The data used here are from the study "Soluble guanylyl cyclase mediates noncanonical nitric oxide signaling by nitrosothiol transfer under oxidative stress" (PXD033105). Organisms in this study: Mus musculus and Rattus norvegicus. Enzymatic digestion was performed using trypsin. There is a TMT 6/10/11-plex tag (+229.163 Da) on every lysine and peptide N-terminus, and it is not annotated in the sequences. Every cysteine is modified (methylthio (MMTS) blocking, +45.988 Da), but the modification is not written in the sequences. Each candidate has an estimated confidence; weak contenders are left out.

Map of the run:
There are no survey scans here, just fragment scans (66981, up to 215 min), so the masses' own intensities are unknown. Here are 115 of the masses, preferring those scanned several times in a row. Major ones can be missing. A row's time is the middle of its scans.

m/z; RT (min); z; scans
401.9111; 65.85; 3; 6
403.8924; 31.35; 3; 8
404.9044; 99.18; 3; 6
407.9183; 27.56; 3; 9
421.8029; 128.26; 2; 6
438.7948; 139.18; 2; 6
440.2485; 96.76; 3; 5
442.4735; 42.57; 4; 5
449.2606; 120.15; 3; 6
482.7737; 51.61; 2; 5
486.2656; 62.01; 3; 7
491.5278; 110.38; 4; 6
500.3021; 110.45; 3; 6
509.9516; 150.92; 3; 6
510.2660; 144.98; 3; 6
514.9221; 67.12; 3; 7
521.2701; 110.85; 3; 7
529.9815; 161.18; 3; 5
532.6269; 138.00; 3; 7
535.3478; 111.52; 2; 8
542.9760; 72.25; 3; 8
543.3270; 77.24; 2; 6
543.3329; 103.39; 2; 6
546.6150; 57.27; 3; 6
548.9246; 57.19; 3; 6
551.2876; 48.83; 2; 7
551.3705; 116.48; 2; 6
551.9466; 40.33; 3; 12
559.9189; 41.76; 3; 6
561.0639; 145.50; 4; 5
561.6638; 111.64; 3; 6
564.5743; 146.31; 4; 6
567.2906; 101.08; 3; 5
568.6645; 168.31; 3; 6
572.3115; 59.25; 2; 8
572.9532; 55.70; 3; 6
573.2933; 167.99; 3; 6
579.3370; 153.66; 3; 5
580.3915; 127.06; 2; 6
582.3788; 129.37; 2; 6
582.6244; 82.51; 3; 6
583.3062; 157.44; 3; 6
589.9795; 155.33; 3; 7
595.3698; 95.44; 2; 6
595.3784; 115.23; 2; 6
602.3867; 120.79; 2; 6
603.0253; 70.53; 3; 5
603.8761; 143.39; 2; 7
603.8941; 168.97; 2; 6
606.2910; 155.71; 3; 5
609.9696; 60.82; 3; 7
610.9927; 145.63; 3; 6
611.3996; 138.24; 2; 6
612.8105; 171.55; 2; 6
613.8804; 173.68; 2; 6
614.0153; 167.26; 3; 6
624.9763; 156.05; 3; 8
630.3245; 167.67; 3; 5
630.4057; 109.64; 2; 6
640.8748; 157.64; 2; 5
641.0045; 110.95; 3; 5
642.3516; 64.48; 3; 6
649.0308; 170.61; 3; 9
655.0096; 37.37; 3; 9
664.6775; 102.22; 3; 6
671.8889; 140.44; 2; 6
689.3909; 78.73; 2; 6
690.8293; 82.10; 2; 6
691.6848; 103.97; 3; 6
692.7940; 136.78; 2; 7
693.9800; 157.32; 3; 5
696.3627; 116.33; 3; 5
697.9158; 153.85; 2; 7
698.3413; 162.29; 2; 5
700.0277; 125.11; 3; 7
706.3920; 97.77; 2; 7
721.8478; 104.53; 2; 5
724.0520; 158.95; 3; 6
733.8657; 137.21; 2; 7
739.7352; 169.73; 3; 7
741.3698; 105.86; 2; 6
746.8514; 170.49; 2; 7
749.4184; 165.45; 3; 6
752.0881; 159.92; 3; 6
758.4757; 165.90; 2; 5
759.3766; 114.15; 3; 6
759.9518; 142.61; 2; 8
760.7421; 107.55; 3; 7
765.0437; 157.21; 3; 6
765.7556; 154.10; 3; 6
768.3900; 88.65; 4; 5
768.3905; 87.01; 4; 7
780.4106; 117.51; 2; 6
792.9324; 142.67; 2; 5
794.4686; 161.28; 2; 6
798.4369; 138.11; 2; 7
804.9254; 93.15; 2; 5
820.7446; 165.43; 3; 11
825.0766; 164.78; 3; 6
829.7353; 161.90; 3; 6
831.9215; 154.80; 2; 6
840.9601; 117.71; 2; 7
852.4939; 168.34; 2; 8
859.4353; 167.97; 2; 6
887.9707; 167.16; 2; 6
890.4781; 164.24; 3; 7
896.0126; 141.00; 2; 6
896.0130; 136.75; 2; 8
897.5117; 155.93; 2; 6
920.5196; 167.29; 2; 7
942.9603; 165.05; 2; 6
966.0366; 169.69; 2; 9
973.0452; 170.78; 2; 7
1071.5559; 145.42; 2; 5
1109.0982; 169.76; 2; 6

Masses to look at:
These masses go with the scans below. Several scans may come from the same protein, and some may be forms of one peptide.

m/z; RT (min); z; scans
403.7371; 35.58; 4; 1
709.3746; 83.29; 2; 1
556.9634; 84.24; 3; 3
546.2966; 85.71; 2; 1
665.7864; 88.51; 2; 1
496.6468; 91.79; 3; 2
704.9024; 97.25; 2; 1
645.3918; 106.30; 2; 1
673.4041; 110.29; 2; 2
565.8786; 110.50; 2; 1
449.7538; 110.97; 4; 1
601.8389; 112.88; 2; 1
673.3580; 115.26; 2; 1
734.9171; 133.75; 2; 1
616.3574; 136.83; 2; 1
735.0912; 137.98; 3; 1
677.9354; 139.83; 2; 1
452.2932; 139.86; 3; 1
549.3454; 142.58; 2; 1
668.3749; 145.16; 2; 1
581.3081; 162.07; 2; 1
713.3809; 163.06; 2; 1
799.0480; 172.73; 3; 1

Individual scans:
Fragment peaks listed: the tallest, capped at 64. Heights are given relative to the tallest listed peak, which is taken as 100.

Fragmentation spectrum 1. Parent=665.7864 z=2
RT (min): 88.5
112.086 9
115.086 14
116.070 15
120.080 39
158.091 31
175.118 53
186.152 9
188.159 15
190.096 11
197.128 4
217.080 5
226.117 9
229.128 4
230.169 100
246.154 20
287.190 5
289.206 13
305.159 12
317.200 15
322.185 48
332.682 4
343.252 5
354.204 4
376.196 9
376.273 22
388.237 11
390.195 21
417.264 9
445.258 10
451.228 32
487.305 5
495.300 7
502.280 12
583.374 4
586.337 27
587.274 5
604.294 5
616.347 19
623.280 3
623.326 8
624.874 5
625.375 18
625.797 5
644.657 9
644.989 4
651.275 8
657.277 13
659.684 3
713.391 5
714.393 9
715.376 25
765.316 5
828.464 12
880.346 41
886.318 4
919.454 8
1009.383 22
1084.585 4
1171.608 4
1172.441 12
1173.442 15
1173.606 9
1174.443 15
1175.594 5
Top hit: SQGCNDEFR 99%
From: N-alpha-acetyltransferase 25, NatB auxiliary subunit (Naa25, Q6QI44, Rattus norvegicus)
What each peak is: {"immonium R-17": 112.086, "immonium F": 120.080, "y1-17": 158.091, "y1": 175.118, "whole tag": 230.169, "a1": 289.206, "y2-17": 305.159, "b1": 317.200, "y2": 322.185, "a2": 417.264, "b2": 445.258, "y3": 451.228, "b3": 502.280, "a4": 623.280, "b4": 651.275, "prec-17^2+": 657.277, "b5": 765.316, "b6": 880.346, "y7": 886.318, "b7": 1009.383}

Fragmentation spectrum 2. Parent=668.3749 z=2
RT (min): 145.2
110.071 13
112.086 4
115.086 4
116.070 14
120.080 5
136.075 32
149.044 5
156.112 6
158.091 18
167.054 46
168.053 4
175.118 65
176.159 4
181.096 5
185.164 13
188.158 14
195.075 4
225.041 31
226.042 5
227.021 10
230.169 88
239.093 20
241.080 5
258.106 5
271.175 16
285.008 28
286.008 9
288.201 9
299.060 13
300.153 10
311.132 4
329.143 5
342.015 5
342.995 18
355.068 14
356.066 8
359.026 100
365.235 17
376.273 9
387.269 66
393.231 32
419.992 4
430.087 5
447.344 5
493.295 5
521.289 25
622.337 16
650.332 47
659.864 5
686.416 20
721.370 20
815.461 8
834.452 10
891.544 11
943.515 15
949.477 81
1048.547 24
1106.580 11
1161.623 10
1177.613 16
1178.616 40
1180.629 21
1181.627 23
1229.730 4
Top hit: YQEALDVIR 99%
From: N-alpha-acetyltransferase 25, NatB auxiliary subunit (Naa25, Q6QI44, Rattus norvegicus)
What each peak is: {"immonium R-17": 112.086, "immonium Y": 136.075, "y1-17": 158.091, "y1": 175.118, "whole tag": 230.169, "int QE": 258.106, "y2-17": 271.175, "y2": 288.201, "int ALD": 300.153, "int QEA-18": 311.132, "int QEA": 329.143, "a1": 365.235, "y3": 387.269, "b1": 393.231, "a2": 493.295, "b2": 521.289, "a3": 622.337, "b3": 650.332, "prec-17^2+": 659.864, "y6": 686.416, "b4": 721.370, "y7": 815.461, "b5": 834.452, "y8": 943.515, "b6": 949.477, "b7": 1048.547, "b8": 1161.623}

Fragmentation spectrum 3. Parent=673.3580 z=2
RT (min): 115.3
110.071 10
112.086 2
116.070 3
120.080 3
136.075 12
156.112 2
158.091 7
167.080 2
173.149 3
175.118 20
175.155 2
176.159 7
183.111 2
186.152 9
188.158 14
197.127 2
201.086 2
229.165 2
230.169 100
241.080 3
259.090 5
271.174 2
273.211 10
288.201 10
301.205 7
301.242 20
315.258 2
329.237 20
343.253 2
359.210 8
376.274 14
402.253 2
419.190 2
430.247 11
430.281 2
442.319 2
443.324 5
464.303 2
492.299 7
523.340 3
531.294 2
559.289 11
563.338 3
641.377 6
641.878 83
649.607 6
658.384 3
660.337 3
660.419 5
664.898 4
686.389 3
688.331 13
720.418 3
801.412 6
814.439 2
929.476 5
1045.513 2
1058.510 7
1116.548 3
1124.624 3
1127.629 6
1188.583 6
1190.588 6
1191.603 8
Top hit: AEEELQELR 99%
From: Filamin-A-interacting protein 1 (Filip1, Q8K4T4, Rattus norvegicus)
What each peak is: {"immonium R-17": 112.086, "y1-17": 158.091, "y1": 175.118, "whole tag": 230.169, "y2-17": 271.174, "a1": 273.211, "y2": 288.201, "b1": 301.205, "a2": 402.253, "b2": 430.247, "a3": 531.294, "b3": 559.289, "y5": 658.384, "a4": 660.337, "b4": 688.331, "b5": 801.412, "b6": 929.476, "y8": 1045.513, "b7": 1058.510}

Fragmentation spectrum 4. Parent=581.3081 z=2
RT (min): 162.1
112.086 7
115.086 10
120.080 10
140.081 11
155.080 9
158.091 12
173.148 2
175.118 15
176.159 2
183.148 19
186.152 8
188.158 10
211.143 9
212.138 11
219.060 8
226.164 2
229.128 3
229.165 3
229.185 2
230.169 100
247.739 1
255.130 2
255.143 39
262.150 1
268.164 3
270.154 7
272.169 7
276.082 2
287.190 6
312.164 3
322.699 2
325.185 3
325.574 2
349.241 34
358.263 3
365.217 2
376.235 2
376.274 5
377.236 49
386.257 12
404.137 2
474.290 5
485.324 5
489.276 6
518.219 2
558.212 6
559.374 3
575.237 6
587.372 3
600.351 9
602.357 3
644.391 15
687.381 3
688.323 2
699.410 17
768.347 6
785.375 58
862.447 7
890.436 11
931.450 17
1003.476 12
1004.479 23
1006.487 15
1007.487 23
Top hit: FPLGPCPR 99%
From: Lysosomal acid phosphatase (Acp2, P20611, Rattus norvegicus)
What each peak is: {"immonium R-17": 112.086, "immonium F": 120.080, "int GP": 155.080, "y1-17": 158.091, "y1": 175.118, "int PL-28": 183.148, "int PL": 211.143, "whole tag": 230.169, "y2-17": 255.143, "int PLG": 268.164, "y2": 272.169, "a1": 349.241, "int PLGP": 365.217, "b1": 377.236, "y3-17": 404.137, "b2": 474.290, "y4": 518.219, "y5-17": 558.212, "a3": 559.374, "y5": 575.237, "b3": 587.372, "b4": 644.391, "y6": 688.323, "y7-17": 768.347, "y7": 785.375, "a6": 862.447, "b6": 890.436}

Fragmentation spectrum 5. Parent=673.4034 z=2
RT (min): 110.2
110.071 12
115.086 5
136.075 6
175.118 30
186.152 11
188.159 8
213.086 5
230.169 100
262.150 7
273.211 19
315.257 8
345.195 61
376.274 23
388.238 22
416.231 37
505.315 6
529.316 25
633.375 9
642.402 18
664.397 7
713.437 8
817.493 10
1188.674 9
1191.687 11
Top hit: DAILAQEK 99%
From: Filamin-A-interacting protein 1 (Filip1, Q8K4T4, Rattus norvegicus)
What each peak is: {"whole tag": 230.169, "b1": 345.195, "y1": 376.274, "a2": 388.238, "b2": 416.231, "y2": 505.315, "b3": 529.316, "y3": 633.375, "b4": 642.402, "prec-18^2+": 664.397, "b5": 713.437, "y5": 817.493}

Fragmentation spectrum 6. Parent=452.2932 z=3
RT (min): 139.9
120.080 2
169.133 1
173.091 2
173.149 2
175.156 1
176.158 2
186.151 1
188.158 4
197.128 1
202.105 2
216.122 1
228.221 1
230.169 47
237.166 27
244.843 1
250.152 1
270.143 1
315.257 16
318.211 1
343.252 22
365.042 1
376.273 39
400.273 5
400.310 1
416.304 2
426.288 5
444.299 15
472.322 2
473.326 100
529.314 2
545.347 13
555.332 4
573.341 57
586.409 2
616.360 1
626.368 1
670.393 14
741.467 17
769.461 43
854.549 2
Top hit: LTEPVIPK 99%
From: Lysosomal acid phosphatase (Acp2, P20611, Rattus norvegicus)
What each peak is: {"int PV-28": 169.133, "int PV": 197.128, "whole tag": 230.169, "y2^2+": 237.166, "a1": 315.257, "b1": 343.252, "y1": 376.273, "a2": 416.304, "b2-18": 426.288, "b2": 444.299, "y2": 473.326, "a3": 545.347, "b3-18": 555.332, "b3": 573.341, "y3": 586.409, "b4": 670.393, "a5": 741.467, "b5": 769.461}

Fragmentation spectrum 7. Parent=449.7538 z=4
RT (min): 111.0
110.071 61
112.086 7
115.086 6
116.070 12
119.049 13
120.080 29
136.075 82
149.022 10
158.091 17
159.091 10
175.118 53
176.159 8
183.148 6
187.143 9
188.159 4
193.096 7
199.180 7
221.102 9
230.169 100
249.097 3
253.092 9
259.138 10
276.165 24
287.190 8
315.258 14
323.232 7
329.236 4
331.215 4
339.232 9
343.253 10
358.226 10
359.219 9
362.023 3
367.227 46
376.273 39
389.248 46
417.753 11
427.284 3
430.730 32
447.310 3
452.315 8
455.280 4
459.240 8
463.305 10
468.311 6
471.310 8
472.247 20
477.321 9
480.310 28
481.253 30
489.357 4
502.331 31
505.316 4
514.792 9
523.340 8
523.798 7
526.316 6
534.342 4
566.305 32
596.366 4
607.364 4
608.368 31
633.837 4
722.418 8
Top hit: HIQHDTIGYLLTR 99%
From: N-alpha-acetyltransferase 25, NatB auxiliary subunit (Naa25, Q6QI44, Rattus norvegicus)
What each peak is: {"immonium H": 110.071, "immonium R-17": 112.086, "immonium Y": 136.075, "y1-17": 158.091, "y1": 175.118, "whole tag": 230.169, "int HD": 253.092, "y2-17": 259.138, "y2": 276.165, "a1": 339.232, "b1": 367.227, "y3": 389.248, "b5^2+": 430.730, "a2": 452.315, "b6-18^2+": 472.247, "b2": 480.310, "b6^2+": 481.253, "y4": 502.331, "b8^2+": 566.305, "b3": 608.368, "y6": 722.418}

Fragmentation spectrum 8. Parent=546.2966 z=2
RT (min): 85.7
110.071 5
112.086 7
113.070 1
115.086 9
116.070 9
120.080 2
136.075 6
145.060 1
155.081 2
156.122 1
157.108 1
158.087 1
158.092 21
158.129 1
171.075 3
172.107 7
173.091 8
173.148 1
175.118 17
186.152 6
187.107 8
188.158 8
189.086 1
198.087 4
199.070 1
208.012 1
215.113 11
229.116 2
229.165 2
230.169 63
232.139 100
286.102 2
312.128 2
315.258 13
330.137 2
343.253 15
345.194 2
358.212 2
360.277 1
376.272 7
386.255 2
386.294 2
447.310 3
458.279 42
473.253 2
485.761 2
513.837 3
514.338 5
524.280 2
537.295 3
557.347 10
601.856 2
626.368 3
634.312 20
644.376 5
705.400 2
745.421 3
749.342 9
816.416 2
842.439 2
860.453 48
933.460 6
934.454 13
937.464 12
Top hit: IDVSTDGR 99%
From: CCA tRNA nucleotidyltransferase 1, mitochondrial (Trnt1, Q4VBH2, Rattus norvegicus)
What each peak is: {"immonium R-17": 112.086, "y1-18": 157.108, "y1-17": 158.092, "int ST-18": 171.075, "y1": 175.118, "int VS": 187.107, "int ST": 189.086, "y2-17": 215.113, "whole tag": 230.169, "y2": 232.139, "a1": 315.258, "y3-17": 330.137, "b1": 343.253, "b2": 458.279, "prec-18^2+": 537.295, "b3": 557.347, "b4-18": 626.368, "y6": 634.312, "b4": 644.376, "b5": 745.421, "y7": 749.342, "b6-18": 842.439, "b6": 860.453}

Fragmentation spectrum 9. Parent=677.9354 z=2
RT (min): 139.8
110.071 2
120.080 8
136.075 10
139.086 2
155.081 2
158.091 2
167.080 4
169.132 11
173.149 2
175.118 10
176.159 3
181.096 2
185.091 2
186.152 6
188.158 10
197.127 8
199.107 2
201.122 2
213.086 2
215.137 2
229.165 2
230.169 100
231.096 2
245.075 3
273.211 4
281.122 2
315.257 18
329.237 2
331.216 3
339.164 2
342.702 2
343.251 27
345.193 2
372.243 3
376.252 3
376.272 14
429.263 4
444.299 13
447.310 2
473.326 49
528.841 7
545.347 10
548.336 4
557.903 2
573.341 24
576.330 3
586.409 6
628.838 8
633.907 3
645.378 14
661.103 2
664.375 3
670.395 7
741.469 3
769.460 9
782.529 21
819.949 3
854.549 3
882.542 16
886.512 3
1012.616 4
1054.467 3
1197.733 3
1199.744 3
The same neutral mass as scan 6, in a different charge state and at about the same time. Recurring here: scan 6's b1, b2, b3, b4, b5, y1, y2 and y3.
Top hit: LTEPVIPK 99%
From: Lysosomal acid phosphatase (Acp2, P20611, Rattus norvegicus)
What each peak is: {"int PV-28": 169.132, "int PV": 197.127, "int TE-18": 213.086, "whole tag": 230.169, "int TE": 231.096, "a1": 315.257, "b1": 343.251, "y1": 376.272, "b2": 444.299, "y2": 473.326, "a3": 545.347, "b3": 573.341, "y3": 586.409, "b4": 670.395, "a5": 741.469, "b5": 769.460, "y5": 782.529, "a6": 854.549, "b6": 882.542, "y7": 1012.616}

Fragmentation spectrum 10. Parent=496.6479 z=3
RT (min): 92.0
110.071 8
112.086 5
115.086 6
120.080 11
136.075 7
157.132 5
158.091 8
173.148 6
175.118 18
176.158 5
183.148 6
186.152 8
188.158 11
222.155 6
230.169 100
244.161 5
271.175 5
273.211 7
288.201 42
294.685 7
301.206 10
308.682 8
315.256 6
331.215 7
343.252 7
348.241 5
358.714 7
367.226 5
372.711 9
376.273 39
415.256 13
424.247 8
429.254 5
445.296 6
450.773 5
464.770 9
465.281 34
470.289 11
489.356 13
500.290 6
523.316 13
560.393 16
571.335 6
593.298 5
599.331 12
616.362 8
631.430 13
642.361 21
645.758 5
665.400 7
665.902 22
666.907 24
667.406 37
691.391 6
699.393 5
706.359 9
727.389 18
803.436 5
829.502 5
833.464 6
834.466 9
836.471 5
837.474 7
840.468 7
Top hit: TREQLAALK 99%
From: ATPase inhibitor, mitochondrial (Atp5if1, Q03344, Rattus norvegicus)
What each peak is: {"immonium R-17": 112.086, "whole tag": 230.169, "b2^2+": 244.161, "b3^2+": 308.682, "b1": 331.215, "b4^2+": 372.711, "y1": 376.273, "b5^2+": 429.254, "b6^2+": 464.770, "b2-17": 470.289, "y2": 489.356, "b7^2+": 500.290, "y3": 560.393, "b3-17": 599.331, "b3": 616.362, "y4": 631.430, "b4-17": 727.389, "b5-17": 840.468}

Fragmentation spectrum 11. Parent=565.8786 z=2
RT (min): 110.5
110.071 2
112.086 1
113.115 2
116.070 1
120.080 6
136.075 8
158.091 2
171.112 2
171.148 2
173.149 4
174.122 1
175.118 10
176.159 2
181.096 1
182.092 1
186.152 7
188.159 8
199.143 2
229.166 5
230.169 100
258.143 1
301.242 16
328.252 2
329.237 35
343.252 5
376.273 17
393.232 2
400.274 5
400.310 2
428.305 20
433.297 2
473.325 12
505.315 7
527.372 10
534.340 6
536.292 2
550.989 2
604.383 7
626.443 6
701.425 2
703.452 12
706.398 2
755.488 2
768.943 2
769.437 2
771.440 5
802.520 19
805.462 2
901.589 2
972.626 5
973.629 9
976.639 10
Top hit: not identified

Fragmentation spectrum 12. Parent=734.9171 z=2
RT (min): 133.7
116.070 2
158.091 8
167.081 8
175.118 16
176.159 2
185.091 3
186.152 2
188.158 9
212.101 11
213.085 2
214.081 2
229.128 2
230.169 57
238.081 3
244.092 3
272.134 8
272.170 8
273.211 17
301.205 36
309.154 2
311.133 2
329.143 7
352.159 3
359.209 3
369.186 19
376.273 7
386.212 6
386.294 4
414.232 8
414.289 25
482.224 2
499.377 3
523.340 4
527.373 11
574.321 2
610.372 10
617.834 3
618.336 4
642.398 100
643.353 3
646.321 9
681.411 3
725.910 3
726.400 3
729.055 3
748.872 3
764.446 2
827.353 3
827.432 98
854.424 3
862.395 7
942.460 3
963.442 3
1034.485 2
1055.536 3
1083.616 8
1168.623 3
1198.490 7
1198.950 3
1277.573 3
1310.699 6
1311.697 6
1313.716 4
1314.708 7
Top hit: ALIDPSSGLPNR 99%
From: Proteasome inhibitor PI31 subunit (Psmf1, Q5XIU5, Rattus norvegicus)
What each peak is: {"y1-17": 158.091, "int PS-18": 167.081, "y1": 175.118, "int PS": 185.091, "int PN": 212.101, "int DP": 213.085, "whole tag": 230.169, "y2-17": 272.134, "a1": 273.211, "b1": 301.205, "int PSSG": 329.143, "y3-17": 369.186, "y3": 386.212, "a2": 386.294, "b2": 414.289, "a3": 499.377, "b3": 527.373, "b4": 642.398, "y6": 643.353, "prec-18^2+": 725.910, "prec-17^2+": 726.400, "y8": 827.432, "y9": 942.460, "y10": 1055.536, "b9": 1083.616, "y11": 1168.623}
Likely also present: ETADTDTADQVM[+15.9949]ASFK/3 at m/z 735.36, with y1 376.273, y2 523.340, y3 610.372, b4 646.321, y4 681.411, b6 862.395, b7 963.442, b8 1034.485

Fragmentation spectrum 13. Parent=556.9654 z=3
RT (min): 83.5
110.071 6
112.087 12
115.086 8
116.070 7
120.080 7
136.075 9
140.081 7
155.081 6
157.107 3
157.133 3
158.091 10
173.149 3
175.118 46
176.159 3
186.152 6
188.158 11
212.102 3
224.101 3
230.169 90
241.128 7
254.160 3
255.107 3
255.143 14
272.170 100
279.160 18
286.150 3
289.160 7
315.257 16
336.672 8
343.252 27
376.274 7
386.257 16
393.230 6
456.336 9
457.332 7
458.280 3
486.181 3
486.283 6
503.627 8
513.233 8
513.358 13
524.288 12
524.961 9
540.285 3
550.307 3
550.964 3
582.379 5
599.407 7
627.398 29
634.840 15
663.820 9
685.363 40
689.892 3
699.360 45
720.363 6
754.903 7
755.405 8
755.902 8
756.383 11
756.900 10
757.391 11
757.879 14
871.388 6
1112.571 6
Top hit: LLGNPGSEDREPR 99%
From: (3R)-3-hydroxyacyl-CoA dehydrogenase (Hsd17b8, Q6MGB5, Rattus norvegicus)
What each peak is: {"immonium R-17": 112.087, "int PG": 155.081, "y1-18": 157.107, "y1-17": 158.091, "y1": 175.118, "int NP": 212.102, "whole tag": 230.169, "y2-18": 254.160, "y2-17": 255.143, "y2": 272.170, "y4^2+": 279.160, "int RE": 286.150, "a1": 315.257, "y5^2+": 336.672, "b1": 343.252, "b2": 456.336, "int PGSED": 486.181, "y9-17^2+": 513.233, "b3": 513.358, "y4-17": 540.285, "prec-18^3+": 550.964, "a4": 599.407, "b4": 627.398, "b10^2+": 634.840, "y12^2+": 663.820, "b11^2+": 699.360, "y7-17": 871.388, "b9": 1112.571}

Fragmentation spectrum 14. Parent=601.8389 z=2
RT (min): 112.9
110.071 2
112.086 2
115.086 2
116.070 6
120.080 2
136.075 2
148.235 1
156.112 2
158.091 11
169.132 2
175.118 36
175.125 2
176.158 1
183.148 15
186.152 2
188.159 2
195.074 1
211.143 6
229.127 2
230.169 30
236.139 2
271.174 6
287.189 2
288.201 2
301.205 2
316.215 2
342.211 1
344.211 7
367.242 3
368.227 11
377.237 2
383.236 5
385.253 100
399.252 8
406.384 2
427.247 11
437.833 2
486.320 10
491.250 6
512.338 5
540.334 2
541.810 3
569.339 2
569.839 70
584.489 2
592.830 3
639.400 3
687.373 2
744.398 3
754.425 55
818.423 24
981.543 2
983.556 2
Top hit: GGM[+15.9949]IVDPLR 99%
From: Proteasome inhibitor PI31 subunit (Psmf1, Q5XIU5, Rattus norvegicus)
What each peak is: {"immonium R-17": 112.086, "y1-17": 158.091, "y1": 175.118, "int PL-28": 183.148, "int PL": 211.143, "whole tag": 230.169, "y2-17": 271.174, "b1": 287.189, "y2": 288.201, "a2": 316.215, "b2": 344.211, "y3-18": 367.242, "y3-17": 368.227, "y3": 385.253, "b3-64": 427.247, "b3": 491.250, "b4-64": 540.334, "prec-64^2+": 569.839, "prec-18^2+": 592.830, "b5-64": 639.400, "b6-64": 754.425, "b6": 818.423}

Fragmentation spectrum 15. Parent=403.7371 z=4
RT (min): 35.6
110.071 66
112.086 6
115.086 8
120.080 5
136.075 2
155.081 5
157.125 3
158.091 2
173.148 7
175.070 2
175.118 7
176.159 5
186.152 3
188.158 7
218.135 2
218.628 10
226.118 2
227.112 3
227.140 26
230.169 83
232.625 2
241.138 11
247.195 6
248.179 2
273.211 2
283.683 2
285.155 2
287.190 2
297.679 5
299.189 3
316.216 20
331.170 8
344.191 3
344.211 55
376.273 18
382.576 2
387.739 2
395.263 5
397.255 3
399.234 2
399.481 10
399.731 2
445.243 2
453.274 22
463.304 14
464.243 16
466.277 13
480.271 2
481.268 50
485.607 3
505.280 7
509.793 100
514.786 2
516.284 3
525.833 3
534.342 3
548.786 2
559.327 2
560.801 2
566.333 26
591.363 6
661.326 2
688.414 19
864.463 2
Top hit: NHLSSRPGASK 99%
From: Filamin-A-interacting protein 1 (Filip1, Q8K4T4, Rattus norvegicus)
What each peak is: {"immonium H": 110.071, "immonium R-17": 112.086, "int PG": 155.081, "int SS": 175.070, "int PGA": 226.118, "whole tag": 230.169, "b2-17^2+": 232.625, "b2^2+": 241.138, "b3^2+": 297.679, "a1": 316.216, "int SSR": 331.170, "b1": 344.211, "y1": 376.273, "prec-18^4+": 399.234, "prec-17^4+": 399.481, "prec-17^4+ 13C": 399.731, "a2": 453.274, "y2": 463.304, "b2-17": 464.243, "y7^2+": 466.277, "b2": 481.268, "y8^2+": 509.793, "y3": 534.342, "y9^2+": 566.333, "y4": 591.363, "y5": 688.414}

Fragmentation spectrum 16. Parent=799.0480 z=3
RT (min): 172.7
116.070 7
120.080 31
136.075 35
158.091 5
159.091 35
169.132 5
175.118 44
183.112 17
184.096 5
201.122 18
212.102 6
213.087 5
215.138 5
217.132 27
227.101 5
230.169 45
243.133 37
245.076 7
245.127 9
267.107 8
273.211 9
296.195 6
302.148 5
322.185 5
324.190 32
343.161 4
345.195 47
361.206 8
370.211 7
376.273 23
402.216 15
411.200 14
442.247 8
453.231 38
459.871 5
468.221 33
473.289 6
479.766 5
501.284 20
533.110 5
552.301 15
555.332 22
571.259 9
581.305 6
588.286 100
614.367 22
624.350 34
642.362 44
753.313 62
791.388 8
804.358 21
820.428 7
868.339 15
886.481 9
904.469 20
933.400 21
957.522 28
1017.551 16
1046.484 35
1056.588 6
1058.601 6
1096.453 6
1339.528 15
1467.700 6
Top hit: DPLSPFAVGGEDLDPFGCQR 90%
From: Proteasome inhibitor PI31 subunit (Psmf1, Q5XIU5, Rattus norvegicus)
What each peak is: {"immonium F": 120.080, "y1-17": 158.091, "y1": 175.118, "whole tag": 230.169, "int PFG": 302.148, "int VGGE": 343.161, "b1": 345.195, "b2": 442.247, "b3": 555.332, "a4": 614.367, "b4-18": 624.350, "b4": 642.362, "y6": 753.313, "y7": 868.339, "b6": 886.481, "b7": 957.522, "b8": 1056.588, "y9": 1096.453, "y12": 1339.528}

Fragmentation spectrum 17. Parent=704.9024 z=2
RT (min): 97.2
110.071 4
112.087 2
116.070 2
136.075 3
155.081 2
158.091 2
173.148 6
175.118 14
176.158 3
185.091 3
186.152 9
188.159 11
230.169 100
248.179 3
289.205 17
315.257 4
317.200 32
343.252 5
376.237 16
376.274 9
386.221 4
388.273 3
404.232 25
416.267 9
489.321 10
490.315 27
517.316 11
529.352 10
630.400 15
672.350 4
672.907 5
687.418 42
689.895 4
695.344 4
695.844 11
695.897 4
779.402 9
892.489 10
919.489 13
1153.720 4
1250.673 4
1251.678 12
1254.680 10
Top hit: SSIISSDGGK 99%
From: Filamin-A-interacting protein 1 (Filip1, Q8K4T4, Rattus norvegicus)
What each peak is: {"whole tag": 230.169, "a1": 289.205, "b1": 317.200, "a2": 376.237, "y1": 376.274, "b2-18": 386.221, "b2": 404.232, "y2-17": 416.267, "a3": 489.321, "y3": 490.315, "b3": 517.316, "b4": 630.400, "prec-18^2+": 695.897, "y6": 779.402, "y7": 892.489, "b7": 919.489}

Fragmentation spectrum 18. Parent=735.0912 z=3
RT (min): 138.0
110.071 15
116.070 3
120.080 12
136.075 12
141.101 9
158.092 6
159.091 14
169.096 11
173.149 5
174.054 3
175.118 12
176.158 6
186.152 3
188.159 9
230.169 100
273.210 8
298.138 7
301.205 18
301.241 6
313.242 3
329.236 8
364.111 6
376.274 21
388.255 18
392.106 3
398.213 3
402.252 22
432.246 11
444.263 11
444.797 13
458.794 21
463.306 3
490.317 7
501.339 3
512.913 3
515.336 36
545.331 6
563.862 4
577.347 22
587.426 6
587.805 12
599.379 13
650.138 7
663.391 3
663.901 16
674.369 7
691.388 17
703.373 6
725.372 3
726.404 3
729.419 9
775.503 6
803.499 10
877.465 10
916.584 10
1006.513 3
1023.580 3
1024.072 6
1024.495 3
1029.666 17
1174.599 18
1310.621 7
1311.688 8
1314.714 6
Top hit: KSELLPAEWNSNK 99%
From: Proteasome inhibitor PI31 subunit (Psmf1, Q5XIU5, Rattus norvegicus)
What each peak is: {"int PA-28": 141.101, "immonium W": 159.091, "int PA": 169.096, "whole tag": 230.169, "int PAE": 298.138, "y1": 376.274, "b3^2+": 402.252, "b4^2+": 458.794, "y2": 490.317, "b5^2+": 515.336, "b6^2+": 563.862, "y3": 577.347, "b1": 587.426, "y8^2+": 587.805, "b7^2+": 599.379, "b8^2+": 663.901, "y4-17": 674.369, "y4": 691.388, "prec-17^3+": 729.419, "a3": 775.503, "b3": 803.499, "y5": 877.465, "b4": 916.584, "y6": 1006.513, "b5": 1029.666, "y8": 1174.599}

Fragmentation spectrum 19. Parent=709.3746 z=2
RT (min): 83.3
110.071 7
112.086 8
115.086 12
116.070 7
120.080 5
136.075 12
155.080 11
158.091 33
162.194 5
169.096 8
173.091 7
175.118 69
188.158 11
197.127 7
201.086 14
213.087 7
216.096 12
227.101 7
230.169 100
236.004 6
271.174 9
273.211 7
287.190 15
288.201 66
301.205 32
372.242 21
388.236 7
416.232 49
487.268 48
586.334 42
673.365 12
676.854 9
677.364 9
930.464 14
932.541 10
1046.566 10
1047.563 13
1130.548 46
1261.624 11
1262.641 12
Top hit: GEAVSQEAELR 99%
From: Filamin-A-interacting protein 1 (Filip1, Q8K4T4, Rattus norvegicus)
What each peak is: {"immonium R-17": 112.086, "y1-17": 158.091, "int EA-28": 173.091, "y1": 175.118, "int EA": 201.086, "int SQ": 216.096, "whole tag": 230.169, "y2-17": 271.174, "b1": 287.190, "y2": 288.201, "a2": 388.236, "b2": 416.232, "b3": 487.268, "b4": 586.334, "b5": 673.365, "b7": 930.464, "b9": 1130.548}

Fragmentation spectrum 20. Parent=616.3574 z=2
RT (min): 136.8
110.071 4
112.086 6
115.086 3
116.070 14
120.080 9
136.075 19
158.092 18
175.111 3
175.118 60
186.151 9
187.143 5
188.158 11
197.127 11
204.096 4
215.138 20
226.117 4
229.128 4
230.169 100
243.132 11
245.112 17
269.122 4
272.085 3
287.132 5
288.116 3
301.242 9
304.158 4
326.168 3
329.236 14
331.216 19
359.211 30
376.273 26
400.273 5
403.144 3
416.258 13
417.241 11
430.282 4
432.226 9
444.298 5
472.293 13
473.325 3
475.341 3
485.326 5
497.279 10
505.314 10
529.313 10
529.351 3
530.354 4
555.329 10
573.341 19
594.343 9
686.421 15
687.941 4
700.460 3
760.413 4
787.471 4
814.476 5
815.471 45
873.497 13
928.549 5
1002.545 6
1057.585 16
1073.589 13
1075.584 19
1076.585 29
Top hit: ELTLEIER 99%
From: Filamin-A-interacting protein 1 (Filip1, Q8K4T4, Rattus norvegicus)
What each peak is: {"immonium R-17": 112.086, "y1-17": 158.092, "y1": 175.118, "whole tag": 230.169, "y2-17": 287.132, "y2": 304.158, "a1": 331.216, "b1": 359.211, "y3": 417.241, "a2": 444.298, "b2": 472.293, "b3-18": 555.329, "b3": 573.341, "b4": 686.421, "y6": 760.413, "a5": 787.471, "b5": 815.471, "y7": 873.497, "b6": 928.549, "b7": 1057.585}

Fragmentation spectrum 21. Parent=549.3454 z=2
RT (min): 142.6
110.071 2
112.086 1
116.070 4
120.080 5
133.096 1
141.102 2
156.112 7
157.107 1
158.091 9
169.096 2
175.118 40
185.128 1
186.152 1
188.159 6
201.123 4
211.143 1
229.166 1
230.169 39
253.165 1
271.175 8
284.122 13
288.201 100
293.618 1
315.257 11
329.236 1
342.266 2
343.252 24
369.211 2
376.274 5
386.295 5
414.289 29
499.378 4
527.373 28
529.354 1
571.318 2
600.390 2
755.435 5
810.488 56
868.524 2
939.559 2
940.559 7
Top hit: LALPADIR 98%
From: N-alpha-acetyltransferase 25, NatB auxiliary subunit (Naa25, Q6QI44, Rattus norvegicus)
What each peak is: {"immonium R-17": 112.086, "int PA-28": 141.102, "y1-18": 157.107, "y1-17": 158.091, "int PA": 169.096, "y1": 175.118, "int AL": 185.128, "int LP": 211.143, "whole tag": 230.169, "y2-17": 271.175, "int PAD": 284.122, "y2": 288.201, "a1": 315.257, "b1": 343.252, "a2": 386.295, "b2": 414.289, "a3": 499.378, "b3": 527.373, "y5": 571.318, "y7": 755.435, "b6": 810.488}

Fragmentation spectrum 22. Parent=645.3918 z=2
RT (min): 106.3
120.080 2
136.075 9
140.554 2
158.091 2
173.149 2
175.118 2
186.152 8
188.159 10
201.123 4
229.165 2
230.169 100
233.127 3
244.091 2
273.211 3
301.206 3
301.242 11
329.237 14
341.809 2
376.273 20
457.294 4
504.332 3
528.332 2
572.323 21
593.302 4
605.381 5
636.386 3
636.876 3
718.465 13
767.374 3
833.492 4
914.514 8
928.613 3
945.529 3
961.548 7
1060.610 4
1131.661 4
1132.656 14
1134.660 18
Top hit: VQDLTQK 98%
From: Filamin-A-interacting protein 1 (Filip1, Q8K4T4, Rattus norvegicus) (or a close relative)
What each peak is: {"whole tag": 230.169, "a1": 301.242, "b1": 329.237, "y1": 376.273, "b2": 457.294, "y2": 504.332, "b3": 572.323, "y3": 605.381, "prec-18^2+": 636.386, "prec-17^2+": 636.876, "y4": 718.465, "y5": 833.492, "b6": 914.514, "y6": 961.548}

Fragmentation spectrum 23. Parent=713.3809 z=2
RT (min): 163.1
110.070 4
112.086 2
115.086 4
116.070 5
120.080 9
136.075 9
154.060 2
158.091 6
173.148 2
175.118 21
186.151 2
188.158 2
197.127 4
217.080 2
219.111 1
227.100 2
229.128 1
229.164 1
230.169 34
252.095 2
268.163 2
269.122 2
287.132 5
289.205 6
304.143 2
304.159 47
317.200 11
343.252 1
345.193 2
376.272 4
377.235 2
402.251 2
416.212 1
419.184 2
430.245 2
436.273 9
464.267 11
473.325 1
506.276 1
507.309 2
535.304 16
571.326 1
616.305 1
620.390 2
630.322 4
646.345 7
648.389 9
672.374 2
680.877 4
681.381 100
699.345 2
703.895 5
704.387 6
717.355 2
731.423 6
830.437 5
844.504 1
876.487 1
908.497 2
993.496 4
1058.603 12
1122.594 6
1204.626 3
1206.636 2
Top hit: SFALM[+15.9949]LVDER 99%
From: Filamin-A-interacting protein 1 (Filip1, Q8K4T4, Rattus norvegicus)
What each peak is: {"immonium R-17": 112.086, "immonium F": 120.080, "y1-17": 158.091, "y1": 175.118, "whole tag": 230.169, "y2-17": 287.132, "a1": 289.205, "y2": 304.159, "b1": 317.200, "y3": 419.184, "a2": 436.273, "b2": 464.267, "a3": 507.309, "b3": 535.304, "a4": 620.390, "b4": 648.389, "prec-64^2+": 681.381, "b5-64": 731.423, "b6-64": 844.504, "b6": 908.497, "b8-64": 1058.603, "b8": 1122.594}

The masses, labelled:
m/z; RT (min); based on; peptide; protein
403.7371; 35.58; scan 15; NHLSSRPGASK; Filip1
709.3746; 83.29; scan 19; GEAVSQEAELR; Filip1
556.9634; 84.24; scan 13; LLGNPGSEDREPR; Hsd17b8
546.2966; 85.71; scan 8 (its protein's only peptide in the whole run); IDVSTDGR; Trnt1 (rests on one peptide)
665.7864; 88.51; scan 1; SQGCNDEFR; Naa25
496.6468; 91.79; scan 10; TREQLAALK; Atp5if1
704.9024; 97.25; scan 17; SSIISSDGGK; Filip1
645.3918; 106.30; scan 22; VQDLTQK; Filip1 (or a close relative)
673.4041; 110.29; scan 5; DAILAQEK; Filip1
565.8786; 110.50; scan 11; unknown; -
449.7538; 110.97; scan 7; HIQHDTIGYLLTR; Naa25
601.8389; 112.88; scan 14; GGM[+15.9949]IVDPLR; Psmf1
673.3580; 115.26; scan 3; AEEELQELR; Filip1
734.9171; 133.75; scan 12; ALIDPSSGLPNR; Psmf1
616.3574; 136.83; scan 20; ELTLEIER; Filip1
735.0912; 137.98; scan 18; KSELLPAEWNSNK; Psmf1
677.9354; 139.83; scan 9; LTEPVIPK; Acp2
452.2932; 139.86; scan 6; LTEPVIPK; Acp2
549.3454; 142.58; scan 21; LALPADIR; Naa25
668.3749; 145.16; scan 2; YQEALDVIR; Naa25
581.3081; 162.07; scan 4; FPLGPCPR; Acp2
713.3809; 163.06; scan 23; SFALM[+15.9949]LVDER; Filip1
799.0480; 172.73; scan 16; DPLSPFAVGGEDLDPFGCQR; Psmf1

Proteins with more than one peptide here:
- Scans 1, 2, 7 and 21: 4 peptides of N-alpha-acetyltransferase 25, NatB auxiliary subunit (Naa25, Q6QI44, Rattus norvegicus). These scans cover residues 209-217, 336-344, 402-409 and 536-548 of its 970 residues.
- Scans 3, 5, 15, 17, 19, 20, 22 and 23: 8 peptides of Filamin-A-interacting protein 1 (Filip1, Q8K4T4, Rattus norvegicus). These scans cover residues 21-30, 129-136, 244-253, 267-273, 354-362, 630-637, 696-706 and 1113-1123 of its 1212 residues. 1 of the peptides could also come from a close relative.
- Scans 4, 6 and 9: 2 peptides of Lysosomal acid phosphatase (Acp2, P20611, Rattus norvegicus). These scans cover residues 154-161 and 357-364 of its 423 residues.
- Scans 12, 14, 16 and 18: 4 peptides of Proteasome inhibitor PI31 subunit (Psmf1, Q5XIU5, Rattus norvegicus). These scans cover residues 50-62, 186-214 and 220-231 of its 271 residues.